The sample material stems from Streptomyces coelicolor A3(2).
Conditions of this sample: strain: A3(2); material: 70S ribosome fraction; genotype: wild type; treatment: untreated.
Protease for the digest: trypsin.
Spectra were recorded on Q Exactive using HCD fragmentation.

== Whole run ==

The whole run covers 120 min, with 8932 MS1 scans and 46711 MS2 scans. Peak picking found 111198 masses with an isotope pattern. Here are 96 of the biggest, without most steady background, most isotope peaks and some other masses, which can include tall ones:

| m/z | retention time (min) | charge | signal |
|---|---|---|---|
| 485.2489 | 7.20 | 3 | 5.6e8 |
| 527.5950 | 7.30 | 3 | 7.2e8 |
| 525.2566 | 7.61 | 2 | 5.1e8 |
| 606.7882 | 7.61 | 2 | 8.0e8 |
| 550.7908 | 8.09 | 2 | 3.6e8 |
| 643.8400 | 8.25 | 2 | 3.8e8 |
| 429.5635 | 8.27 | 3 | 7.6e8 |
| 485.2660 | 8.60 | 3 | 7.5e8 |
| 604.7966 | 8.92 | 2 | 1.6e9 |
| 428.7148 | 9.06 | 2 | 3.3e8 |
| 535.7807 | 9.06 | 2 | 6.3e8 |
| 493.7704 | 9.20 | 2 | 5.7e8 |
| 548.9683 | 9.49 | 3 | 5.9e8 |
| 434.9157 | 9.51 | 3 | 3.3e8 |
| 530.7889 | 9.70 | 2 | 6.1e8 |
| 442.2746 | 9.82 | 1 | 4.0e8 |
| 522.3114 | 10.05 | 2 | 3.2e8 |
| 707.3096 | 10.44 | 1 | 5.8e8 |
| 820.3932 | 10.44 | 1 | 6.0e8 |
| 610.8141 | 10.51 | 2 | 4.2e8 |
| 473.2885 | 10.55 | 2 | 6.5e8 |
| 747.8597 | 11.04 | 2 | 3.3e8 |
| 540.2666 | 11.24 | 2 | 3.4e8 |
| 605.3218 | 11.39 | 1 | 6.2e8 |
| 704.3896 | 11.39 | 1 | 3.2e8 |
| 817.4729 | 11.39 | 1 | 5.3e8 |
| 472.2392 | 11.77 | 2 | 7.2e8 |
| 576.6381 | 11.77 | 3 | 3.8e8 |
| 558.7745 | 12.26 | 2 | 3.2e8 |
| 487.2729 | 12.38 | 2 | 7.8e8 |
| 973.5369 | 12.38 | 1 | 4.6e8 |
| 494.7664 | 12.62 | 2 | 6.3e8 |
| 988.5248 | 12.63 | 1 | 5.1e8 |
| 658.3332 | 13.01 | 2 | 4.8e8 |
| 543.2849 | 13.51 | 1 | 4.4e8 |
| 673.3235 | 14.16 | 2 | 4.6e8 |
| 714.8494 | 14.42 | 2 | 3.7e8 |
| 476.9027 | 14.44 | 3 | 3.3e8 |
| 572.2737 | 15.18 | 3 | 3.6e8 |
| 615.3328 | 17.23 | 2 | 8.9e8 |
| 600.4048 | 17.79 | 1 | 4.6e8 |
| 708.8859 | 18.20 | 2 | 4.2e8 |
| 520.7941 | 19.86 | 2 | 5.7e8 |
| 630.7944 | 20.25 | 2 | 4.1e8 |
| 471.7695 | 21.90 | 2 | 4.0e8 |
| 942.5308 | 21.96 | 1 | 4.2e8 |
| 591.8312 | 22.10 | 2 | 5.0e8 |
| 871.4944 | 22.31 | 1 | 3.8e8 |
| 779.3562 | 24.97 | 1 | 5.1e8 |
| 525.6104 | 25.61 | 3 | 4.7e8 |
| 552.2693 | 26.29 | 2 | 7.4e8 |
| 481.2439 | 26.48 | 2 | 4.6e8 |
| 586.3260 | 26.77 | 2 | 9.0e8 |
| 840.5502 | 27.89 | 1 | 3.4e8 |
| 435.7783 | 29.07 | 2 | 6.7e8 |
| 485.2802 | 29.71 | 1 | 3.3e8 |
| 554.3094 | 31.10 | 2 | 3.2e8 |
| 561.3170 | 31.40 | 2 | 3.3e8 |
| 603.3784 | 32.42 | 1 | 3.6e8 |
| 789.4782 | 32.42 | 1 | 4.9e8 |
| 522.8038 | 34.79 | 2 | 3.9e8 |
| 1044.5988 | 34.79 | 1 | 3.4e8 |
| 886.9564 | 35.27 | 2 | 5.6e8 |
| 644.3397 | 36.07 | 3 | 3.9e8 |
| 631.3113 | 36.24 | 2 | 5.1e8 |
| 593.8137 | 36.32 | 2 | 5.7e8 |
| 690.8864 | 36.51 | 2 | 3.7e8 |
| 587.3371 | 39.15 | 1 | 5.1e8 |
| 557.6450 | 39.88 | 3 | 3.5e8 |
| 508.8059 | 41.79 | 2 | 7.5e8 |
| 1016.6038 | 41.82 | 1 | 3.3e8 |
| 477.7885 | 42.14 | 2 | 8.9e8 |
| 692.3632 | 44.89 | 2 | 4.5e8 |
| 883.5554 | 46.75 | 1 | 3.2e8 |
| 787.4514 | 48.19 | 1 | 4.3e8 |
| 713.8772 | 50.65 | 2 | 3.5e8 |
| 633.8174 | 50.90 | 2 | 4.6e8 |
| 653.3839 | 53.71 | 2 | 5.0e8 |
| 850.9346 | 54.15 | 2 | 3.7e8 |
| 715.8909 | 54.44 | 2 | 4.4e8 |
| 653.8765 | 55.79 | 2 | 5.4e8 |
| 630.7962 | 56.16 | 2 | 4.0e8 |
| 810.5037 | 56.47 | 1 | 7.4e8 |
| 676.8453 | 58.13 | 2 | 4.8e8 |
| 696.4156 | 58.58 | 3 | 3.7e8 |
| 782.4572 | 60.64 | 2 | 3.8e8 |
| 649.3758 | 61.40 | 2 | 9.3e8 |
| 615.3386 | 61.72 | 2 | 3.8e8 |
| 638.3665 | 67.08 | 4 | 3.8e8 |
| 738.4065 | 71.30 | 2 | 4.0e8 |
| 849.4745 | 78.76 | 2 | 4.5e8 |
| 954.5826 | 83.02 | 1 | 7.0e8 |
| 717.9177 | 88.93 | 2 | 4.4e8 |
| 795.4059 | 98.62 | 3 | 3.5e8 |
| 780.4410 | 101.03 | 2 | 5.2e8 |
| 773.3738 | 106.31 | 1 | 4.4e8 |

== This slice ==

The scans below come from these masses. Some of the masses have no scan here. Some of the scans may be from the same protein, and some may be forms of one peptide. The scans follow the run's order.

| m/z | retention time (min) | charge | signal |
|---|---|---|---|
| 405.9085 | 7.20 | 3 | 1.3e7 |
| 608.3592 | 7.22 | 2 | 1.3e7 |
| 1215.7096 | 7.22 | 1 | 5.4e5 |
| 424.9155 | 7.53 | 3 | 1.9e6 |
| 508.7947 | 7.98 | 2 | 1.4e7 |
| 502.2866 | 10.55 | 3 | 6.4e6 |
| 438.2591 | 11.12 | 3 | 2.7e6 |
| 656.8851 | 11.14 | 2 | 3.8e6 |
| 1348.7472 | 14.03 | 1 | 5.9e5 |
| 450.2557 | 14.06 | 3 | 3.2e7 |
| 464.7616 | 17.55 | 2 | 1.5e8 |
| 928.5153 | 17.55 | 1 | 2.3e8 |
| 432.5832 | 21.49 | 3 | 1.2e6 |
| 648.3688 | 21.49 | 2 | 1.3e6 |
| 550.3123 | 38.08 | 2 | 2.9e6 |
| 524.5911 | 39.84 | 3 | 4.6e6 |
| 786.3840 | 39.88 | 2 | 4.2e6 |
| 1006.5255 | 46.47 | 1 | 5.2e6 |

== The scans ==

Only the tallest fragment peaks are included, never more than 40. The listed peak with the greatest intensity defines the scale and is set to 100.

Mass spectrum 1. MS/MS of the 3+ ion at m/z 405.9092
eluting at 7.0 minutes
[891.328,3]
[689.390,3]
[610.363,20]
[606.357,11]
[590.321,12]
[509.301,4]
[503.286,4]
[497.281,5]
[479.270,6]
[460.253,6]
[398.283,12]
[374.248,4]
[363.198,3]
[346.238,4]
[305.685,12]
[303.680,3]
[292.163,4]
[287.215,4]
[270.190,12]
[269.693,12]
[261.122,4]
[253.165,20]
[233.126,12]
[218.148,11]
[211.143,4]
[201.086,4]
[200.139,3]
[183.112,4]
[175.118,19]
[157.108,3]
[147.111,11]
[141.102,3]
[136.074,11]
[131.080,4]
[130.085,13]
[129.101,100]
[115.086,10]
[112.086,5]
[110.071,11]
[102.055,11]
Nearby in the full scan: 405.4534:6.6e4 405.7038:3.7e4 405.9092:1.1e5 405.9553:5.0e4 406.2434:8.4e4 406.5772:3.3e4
Leading candidate: LRKPDPYKAK - secure
From: Large ribosomal subunit protein uL6 (rplF, P46786)
Assignments:
| m/z | ion |
|---|---|
| 112.09 | imm R-NH3 |
| 129.10 | y1-H2O |
| 130.09 | y1-NH3 |
| 136.07 | imm Y |
| 147.11 | y1 |
| 200.14 | y2-H2O |
| 218.15 | y2 |
| 253.17 | b2-NH3 |
| 270.19 | b2 |
| 303.68 | y5²⁺ |
| 305.69 | b5²⁺ |
| 346.24 | y3 |
| 363.20 | int(YKA) |
| 398.28 | b3 |
| 460.25 | int(PYKA) |
| 497.28 | int(RKPD) |
| 509.30 | y4 |
| 606.36 | y5 |
| 610.36 | b5 |

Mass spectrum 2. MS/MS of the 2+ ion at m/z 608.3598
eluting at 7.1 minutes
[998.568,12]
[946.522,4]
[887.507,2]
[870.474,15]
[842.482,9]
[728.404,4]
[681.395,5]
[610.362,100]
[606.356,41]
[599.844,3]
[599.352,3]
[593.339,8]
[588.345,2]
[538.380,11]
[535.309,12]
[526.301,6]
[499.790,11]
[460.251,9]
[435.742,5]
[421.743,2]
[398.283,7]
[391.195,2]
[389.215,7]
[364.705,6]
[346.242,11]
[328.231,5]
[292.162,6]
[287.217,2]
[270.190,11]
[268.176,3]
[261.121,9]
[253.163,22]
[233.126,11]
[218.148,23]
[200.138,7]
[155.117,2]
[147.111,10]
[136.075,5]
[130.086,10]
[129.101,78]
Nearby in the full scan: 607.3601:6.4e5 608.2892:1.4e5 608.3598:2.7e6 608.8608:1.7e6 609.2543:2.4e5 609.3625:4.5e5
The same neutral mass as scan 1, at another charge and at about the same time. The peaks in common include that scan's b2, b3, b5, y1, y2, y3 and y5.
Leading candidate: LRKPDPYKAK - secure
From: Large ribosomal subunit protein uL6 (rplF, P46786)
Assignments:
| m/z | ion |
|---|---|
| 129.10 | y1-H2O |
| 130.09 | y1-NH3 |
| 136.08 | imm Y |
| 147.11 | y1 |
| 200.14 | y2-H2O |
| 218.15 | y2 |
| 233.13 | int(PY-CO) |
| 253.16 | b2-NH3 |
| 261.12 | int(PY) |
| 270.19 | b2 |
| 292.16 | int(YK) |
| 328.23 | y3-H2O |
| 346.24 | y3 |
| 389.22 | int(PYK) |
| 398.28 | b3 |
| 435.74 | b7²⁺ |
| 460.25 | int(PYKA) |
| 499.79 | b8²⁺ |
| 526.30 | b9-H2O²⁺ |
| 535.31 | b9²⁺ |
| 593.34 | b5-NH3 |
| 599.35 | prec-H2O²⁺ |
| 599.84 | prec-NH3²⁺ |
| 606.36 | y5 |
| 610.36 | b5 |
| 842.48 | a7 |
| 870.47 | b7 |
| 946.52 | y8 |
| 998.57 | b8 |

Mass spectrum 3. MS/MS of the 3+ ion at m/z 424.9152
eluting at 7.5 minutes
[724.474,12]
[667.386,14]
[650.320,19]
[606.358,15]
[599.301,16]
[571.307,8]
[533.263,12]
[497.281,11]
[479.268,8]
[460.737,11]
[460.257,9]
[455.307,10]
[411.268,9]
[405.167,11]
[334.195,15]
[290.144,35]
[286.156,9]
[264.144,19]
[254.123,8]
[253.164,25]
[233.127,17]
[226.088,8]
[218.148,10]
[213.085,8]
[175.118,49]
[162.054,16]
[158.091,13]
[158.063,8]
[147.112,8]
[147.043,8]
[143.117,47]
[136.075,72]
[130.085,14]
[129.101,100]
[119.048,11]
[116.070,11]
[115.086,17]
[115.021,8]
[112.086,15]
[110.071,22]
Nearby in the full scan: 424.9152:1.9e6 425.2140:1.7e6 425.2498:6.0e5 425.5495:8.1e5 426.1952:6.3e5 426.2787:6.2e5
Leading candidate: LRK[+57.0215]PDPYKAK - outside chance
From: Large ribosomal subunit protein uL6 (rplF, P46786), if the peptide is right
Assignments:
| m/z | ion |
|---|---|
| 112.09 | imm R-NH3 |
| 129.10 | y1-H2O |
| 130.09 | y1-NH3 |
| 136.08 | imm Y |
| 147.11 | y1 |
| 218.15 | y2 |
| 253.16 | b2-NH3 |
| 334.20 | b5²⁺ |
| 455.31 | b3 |
| 606.36 | y5 |
| 667.39 | b5 |

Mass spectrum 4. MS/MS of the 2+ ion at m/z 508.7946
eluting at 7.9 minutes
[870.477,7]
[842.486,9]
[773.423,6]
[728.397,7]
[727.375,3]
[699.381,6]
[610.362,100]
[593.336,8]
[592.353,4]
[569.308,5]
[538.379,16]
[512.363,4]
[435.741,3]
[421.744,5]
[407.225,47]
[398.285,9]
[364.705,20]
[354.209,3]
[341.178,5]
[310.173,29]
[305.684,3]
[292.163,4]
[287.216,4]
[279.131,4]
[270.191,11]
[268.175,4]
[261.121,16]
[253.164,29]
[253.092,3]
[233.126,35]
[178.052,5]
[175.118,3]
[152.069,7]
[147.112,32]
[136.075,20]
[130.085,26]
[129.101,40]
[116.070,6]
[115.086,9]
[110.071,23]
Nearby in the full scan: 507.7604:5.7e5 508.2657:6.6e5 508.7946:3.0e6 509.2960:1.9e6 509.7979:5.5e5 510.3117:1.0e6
Against scan 2, the neutral mass is about 199.13 Da lighter. The peaks in common include that scan's b2, b3, b5, b7, b7²⁺ and y1. Shifted by that mass: that scan's y5 to 407.23 (y3 here).
Leading candidate: LRKPDPYK - secure
From: Large ribosomal subunit protein uL6 (rplF, P46786)
Assignments:
| m/z | ion |
|---|---|
| 129.10 | y1-H2O |
| 130.09 | y1-NH3 |
| 136.08 | imm Y |
| 147.11 | y1 |
| 233.13 | int(PY-CO) |
| 253.16 | b2-NH3 |
| 261.12 | int(PY) |
| 270.19 | b2 |
| 292.16 | y2-H2O |
| 305.68 | b5²⁺ |
| 310.17 | y2 |
| 341.18 | int(KPD) |
| 354.21 | b6²⁺ |
| 398.29 | b3 |
| 407.23 | y3 |
| 435.74 | b7²⁺ |
| 592.35 | b5-H2O |
| 593.34 | b5-NH3 |
| 610.36 | b5 |
| 842.49 | a7 |
| 870.48 | b7 |

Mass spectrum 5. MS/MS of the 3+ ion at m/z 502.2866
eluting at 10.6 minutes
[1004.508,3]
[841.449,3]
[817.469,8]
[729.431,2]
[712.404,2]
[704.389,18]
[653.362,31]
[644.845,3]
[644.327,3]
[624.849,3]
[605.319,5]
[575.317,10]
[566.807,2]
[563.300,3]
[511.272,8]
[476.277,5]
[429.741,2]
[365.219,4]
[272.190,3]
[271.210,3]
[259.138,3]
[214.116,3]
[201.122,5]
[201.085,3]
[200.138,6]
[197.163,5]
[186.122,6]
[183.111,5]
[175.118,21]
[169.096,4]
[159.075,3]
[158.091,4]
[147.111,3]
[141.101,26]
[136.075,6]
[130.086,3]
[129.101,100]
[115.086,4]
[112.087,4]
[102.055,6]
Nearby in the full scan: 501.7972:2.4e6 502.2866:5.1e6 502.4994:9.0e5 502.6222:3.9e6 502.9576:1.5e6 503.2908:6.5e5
Leading candidate: AKGVKYEGEVIRR - secure
From: Large ribosomal subunit protein uL6 (rplF, P46786)
Assignments:
| m/z | ion |
|---|---|
| 102.06 | imm E |
| 112.09 | imm R-NH3 |
| 136.08 | imm Y |
| 158.09 | y1-NH3 |
| 175.12 | y1 |
| 183.11 | b2-NH3 |
| 200.14 | b2 |
| 272.19 | y4²⁺ |
| 365.22 | y6²⁺ |
| 429.74 | y7²⁺ |
| 511.27 | y8²⁺ |
| 566.81 | y9-NH3²⁺ |
| 575.32 | y9²⁺ |
| 624.85 | y10²⁺ |
| 644.85 | y11-NH3²⁺ |
| 653.36 | y11²⁺ |
| 712.40 | y6-NH3 |
| 729.43 | y6 |
| 841.45 | y7-NH3 |
| 1004.51 | y8-NH3 |

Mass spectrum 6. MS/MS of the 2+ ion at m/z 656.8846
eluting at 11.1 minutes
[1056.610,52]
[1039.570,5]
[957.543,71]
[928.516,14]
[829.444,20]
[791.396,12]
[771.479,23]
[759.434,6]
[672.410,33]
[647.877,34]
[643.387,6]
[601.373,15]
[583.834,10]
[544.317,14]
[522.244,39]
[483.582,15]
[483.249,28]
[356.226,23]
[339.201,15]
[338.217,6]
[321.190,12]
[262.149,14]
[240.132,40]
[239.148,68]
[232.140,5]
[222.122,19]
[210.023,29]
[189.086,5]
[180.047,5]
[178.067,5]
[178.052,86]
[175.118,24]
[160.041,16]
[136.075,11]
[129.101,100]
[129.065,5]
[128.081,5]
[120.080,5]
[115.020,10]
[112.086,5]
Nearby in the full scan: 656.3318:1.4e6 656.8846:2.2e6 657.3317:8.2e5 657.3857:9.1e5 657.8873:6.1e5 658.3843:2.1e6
Leading candidate: QKVGEVAANIRK - secure
From: Large ribosomal subunit protein uL6 (rplF, P46786)
Assignments:
| m/z | ion |
|---|---|
| 112.09 | imm R-NH3 |
| 129.10 | y1-H2O |
| 239.15 | b2-H2O |
| 240.13 | b2-NH3 |
| 338.22 | b3-H2O |
| 339.20 | b3-NH3 |
| 356.23 | b3 |
| 583.83 | b11²⁺ |
| 601.37 | y5 |
| 647.88 | prec-H2O²⁺ |
| 672.41 | y6 |
| 771.48 | y7 |
| 957.54 | y9 |
| 1039.57 | y10-NH3 |
| 1056.61 | y10 |

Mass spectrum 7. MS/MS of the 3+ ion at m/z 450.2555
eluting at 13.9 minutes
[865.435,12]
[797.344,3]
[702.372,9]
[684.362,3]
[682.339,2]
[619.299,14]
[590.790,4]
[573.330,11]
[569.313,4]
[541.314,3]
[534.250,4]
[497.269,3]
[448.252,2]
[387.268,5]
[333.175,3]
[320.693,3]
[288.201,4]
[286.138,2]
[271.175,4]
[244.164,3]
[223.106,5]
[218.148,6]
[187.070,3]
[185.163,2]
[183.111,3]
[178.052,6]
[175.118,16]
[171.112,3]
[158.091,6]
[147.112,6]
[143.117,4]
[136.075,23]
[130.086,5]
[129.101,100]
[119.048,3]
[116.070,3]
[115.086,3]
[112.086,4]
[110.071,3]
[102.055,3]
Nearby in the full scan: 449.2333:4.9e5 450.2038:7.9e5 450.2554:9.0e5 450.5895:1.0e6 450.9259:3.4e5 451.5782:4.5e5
Compared with scan 5, the neutral mass is about 156.09 Da lighter. The peaks in common include scan 5's y1. Moved by the same mass, divided by the ion's charge: scan 5's y6 to 573.33 (y5 here), y9²⁺ to 497.27 (y8²⁺ here).
Leading candidate: AKGVKYEGEVIR - secure
From: Large ribosomal subunit protein uL6 (rplF, P46786)
Assignments:
| m/z | ion |
|---|---|
| 102.06 | imm E |
| 112.09 | imm R-NH3 |
| 136.08 | imm Y |
| 158.09 | y1-NH3 |
| 175.12 | y1 |
| 183.11 | b2-NH3 |
| 271.18 | y2-NH3 |
| 286.14 | int(GEV) |
| 288.20 | y2 |
| 387.27 | y3 |
| 448.25 | int(GVKY) |
| 497.27 | y8²⁺ |
| 573.33 | y5 |
| 684.36 | y6-H2O |
| 702.37 | y6 |
| 865.44 | y7 |

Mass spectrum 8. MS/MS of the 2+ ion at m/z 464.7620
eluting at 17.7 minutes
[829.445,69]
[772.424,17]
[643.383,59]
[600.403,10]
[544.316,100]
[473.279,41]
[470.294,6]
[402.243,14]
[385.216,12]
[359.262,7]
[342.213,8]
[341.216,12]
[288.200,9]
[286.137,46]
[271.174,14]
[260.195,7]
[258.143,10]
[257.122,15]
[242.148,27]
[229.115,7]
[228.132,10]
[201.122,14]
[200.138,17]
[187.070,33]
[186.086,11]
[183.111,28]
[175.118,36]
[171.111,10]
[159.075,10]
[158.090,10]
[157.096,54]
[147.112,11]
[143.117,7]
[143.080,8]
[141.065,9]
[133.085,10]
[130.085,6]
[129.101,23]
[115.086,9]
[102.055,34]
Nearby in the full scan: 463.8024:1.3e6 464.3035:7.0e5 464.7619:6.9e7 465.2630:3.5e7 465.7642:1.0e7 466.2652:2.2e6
Leading candidate: VGEVAANIR - secure
From: Large ribosomal subunit protein uL6 (rplF, P46786)
Assignments:
| m/z | ion |
|---|---|
| 102.06 | imm E |
| 115.09 | int(AA-CO) |
| 129.10 | a2 |
| 143.08 | int(AA) |
| 143.12 | int(VA-CO) |
| 157.10 | b2 |
| 158.09 | y1-NH3 |
| 159.08 | int(GE-CO) |
| 171.11 | int(VA) |
| 175.12 | y1 |
| 186.09 | int(AN) |
| 187.07 | int(GE) |
| 200.14 | int(NI-CO) |
| 201.12 | int(EV-CO) |
| 228.13 | int(NI) |
| 229.12 | int(EV) |
| 242.15 | int(VAA) |
| 257.12 | int(AAN) |
| 258.14 | a3 |
| 271.17 | y2-NH3 |
| 286.14 | b3 |
| 288.20 | y2 |
| 385.22 | y3-NH3 |
| 402.24 | y3 |
| 473.28 | y4 |
| 544.32 | y5 |
| 643.38 | y6 |
| 772.42 | y7 |
| 829.45 | y8 |

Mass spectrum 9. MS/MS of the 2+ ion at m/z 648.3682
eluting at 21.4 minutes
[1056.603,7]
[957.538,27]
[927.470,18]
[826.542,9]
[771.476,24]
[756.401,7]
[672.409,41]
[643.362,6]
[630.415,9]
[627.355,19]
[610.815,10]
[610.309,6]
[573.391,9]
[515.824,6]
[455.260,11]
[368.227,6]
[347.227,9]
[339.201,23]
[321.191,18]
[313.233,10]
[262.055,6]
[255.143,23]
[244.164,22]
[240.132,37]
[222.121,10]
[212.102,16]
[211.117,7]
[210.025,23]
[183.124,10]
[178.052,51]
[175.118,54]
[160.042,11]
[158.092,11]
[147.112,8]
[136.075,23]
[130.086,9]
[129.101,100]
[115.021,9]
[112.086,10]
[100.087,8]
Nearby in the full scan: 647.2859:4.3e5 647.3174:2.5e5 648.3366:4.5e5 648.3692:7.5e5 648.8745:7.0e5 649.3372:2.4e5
Compared with scan 6, this peptide measures about 17.03 Da lighter. The peaks in common include that scan's y6, y7, y9 and y10. Shifted by that mass: scan 6's b3 to 339.20.
Leading candidate: [-17.0265]-QKVGEVAANIRK - probable
From: Large ribosomal subunit protein uL6 (rplF, P46786)
Assignments:
| m/z | ion |
|---|---|
| 112.09 | imm R-NH3 |
| 129.10 | y1-H2O |
| 130.09 | y1-NH3 |
| 147.11 | y1 |
| 222.12 | b2-H2O |
| 240.13 | b2 |
| 321.19 | b3-H2O |
| 339.20 | b3 |
| 672.41 | y6 |
| 771.48 | y7 |
| 957.54 | y9 |
| 1056.60 | y10 |

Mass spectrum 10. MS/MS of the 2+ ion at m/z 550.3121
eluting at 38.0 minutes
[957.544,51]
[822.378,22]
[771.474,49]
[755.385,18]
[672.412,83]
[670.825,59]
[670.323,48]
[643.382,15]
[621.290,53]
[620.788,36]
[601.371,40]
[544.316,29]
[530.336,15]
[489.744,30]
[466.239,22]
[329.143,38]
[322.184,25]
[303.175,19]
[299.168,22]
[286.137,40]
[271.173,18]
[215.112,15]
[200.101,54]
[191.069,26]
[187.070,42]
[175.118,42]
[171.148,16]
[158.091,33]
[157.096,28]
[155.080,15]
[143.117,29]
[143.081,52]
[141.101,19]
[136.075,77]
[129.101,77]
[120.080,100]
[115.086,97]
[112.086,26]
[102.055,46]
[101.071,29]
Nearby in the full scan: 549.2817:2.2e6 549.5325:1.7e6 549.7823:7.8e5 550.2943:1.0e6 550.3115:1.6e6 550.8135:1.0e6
Compared with scan 6, the neutral mass is about 213.14 Da lighter. The peaks in common include scan 6's y5, y6, y7 and y9. Moved by the same mass: that scan's b3 to 143.08 (b1 here).
Leading candidate: [+43.0058]-VGEVAANIRK - probable
From: Large ribosomal subunit protein uL6 (rplF, P46786)
Assignments:
| m/z | ion |
|---|---|
| 102.06 | imm E |
| 112.09 | imm R-NH3 |
| 115.09 | a1 |
| 129.10 | y1-H2O |
| 143.08 | b1 |
| 200.10 | b2 |
| 286.14 | int(GEV) |
| 299.17 | int(ANI) |
| 329.14 | b3 |
| 530.34 | y4 |
| 601.37 | y5 |
| 672.41 | y6 |
| 771.47 | y7 |
| 957.54 | y9 |

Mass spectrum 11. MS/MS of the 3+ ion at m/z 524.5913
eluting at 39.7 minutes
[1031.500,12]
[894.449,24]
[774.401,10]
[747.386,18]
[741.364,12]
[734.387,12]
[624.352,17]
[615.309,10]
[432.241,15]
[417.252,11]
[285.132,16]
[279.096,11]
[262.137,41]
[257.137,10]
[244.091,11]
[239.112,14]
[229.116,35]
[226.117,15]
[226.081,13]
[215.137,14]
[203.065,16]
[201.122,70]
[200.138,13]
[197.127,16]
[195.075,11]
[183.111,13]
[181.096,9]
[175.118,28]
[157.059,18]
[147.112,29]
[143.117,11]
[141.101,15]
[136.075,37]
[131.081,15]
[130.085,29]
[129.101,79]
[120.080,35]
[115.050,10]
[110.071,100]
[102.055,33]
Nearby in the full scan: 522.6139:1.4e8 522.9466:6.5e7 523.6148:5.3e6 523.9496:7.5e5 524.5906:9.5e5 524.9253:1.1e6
Leading candidate: VENPTHFSVEGIDK - secure
From: Large ribosomal subunit protein uL6 (rplF, P46786)
Assignments:
| m/z | ion |
|---|---|
| 102.06 | imm E |
| 110.07 | imm H |
| 120.08 | imm F |
| 129.10 | y1-H2O |
| 130.09 | y1-NH3 |
| 147.11 | y1 |
| 201.12 | a2 |
| 226.08 | int(EN-H2O) |
| 229.12 | b2 |
| 239.11 | int(TH) |
| 244.09 | int(EN) |
| 257.14 | int(HF-CO) |
| 262.14 | y2 |
| 285.13 | int(HF) |
| 432.24 | y4 |
| 615.31 | y11²⁺ |
| 747.39 | y7 |
| 894.45 | y8 |
| 1031.50 | y9 |

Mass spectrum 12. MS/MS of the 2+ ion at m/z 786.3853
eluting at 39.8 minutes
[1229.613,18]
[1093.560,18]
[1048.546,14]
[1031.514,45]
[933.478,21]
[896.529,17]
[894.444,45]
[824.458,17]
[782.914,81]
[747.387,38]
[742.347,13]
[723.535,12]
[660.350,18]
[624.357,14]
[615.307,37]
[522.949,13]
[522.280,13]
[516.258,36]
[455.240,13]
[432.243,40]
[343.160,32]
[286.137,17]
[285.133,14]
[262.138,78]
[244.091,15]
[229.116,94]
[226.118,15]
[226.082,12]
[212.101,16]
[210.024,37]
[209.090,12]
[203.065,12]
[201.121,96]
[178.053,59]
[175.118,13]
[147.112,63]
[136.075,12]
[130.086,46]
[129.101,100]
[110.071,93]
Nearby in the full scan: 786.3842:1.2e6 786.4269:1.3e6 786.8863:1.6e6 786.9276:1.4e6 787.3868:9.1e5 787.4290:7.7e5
The same neutral mass as scan 11, at another charge and at about the same time. Shared peaks include that scan's b2, y1, y2, y4, y7, y8, y9 and y11²⁺.
Leading candidate: VENPTHFSVEGIDK - secure
From: Large ribosomal subunit protein uL6 (rplF, P46786)
Assignments:
| m/z | ion |
|---|---|
| 110.07 | imm H |
| 129.10 | y1-H2O |
| 130.09 | y1-NH3 |
| 147.11 | y1 |
| 201.12 | a2 |
| 212.10 | int(NP) |
| 226.08 | int(EN-H2O) |
| 229.12 | b2 |
| 244.09 | int(EN) |
| 262.14 | y2 |
| 285.13 | int(HF) |
| 286.14 | int(VEG) |
| 343.16 | b3 |
| 432.24 | y4 |
| 516.26 | y9²⁺ |
| 615.31 | y11²⁺ |
| 660.35 | y6 |
| 747.39 | y7 |
| 894.44 | y8 |
| 1031.51 | y9 |
| 1229.61 | y11 |

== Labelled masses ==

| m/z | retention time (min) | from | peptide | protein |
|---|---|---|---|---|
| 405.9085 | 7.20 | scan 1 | LRKPDPYKAK | rplF |
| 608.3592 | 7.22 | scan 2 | LRKPDPYKAK | rplF |
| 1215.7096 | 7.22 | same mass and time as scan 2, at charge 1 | LRKPDPYKAK | rplF |
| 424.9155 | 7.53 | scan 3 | LRK[+57.0215]PDPYKAK (only a guess) | rplF, if the peptide is right |
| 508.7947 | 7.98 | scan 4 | LRKPDPYK | rplF |
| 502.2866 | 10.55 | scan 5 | AKGVKYEGEVIRR | rplF |
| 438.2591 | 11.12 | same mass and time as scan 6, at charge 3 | QKVGEVAANIRK | rplF |
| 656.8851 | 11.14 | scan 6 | QKVGEVAANIRK | rplF |
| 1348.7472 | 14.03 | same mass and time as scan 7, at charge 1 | AKGVKYEGEVIR | rplF |
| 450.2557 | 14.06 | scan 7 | AKGVKYEGEVIR | rplF |
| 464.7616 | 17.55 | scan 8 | VGEVAANIR | rplF |
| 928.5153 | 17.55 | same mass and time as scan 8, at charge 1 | VGEVAANIR | rplF |
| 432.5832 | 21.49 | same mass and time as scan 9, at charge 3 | [-17.0265]-QKVGEVAANIRK | rplF |
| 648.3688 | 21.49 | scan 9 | [-17.0265]-QKVGEVAANIRK | rplF |
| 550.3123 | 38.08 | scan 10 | [+43.0058]-VGEVAANIRK | rplF |
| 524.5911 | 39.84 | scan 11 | VENPTHFSVEGIDK | rplF |
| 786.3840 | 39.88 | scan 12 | VENPTHFSVEGIDK | rplF |
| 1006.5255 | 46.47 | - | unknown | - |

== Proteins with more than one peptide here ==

- Scans 1, 2, 4, 5, 6, 7, 8, 9, 10, 11 and 12: 8 peptides of Large ribosomal subunit protein uL6 (rplF, P46786). These scans cover residues 126-172 of its 179 residues. Scan 3 may belong here too.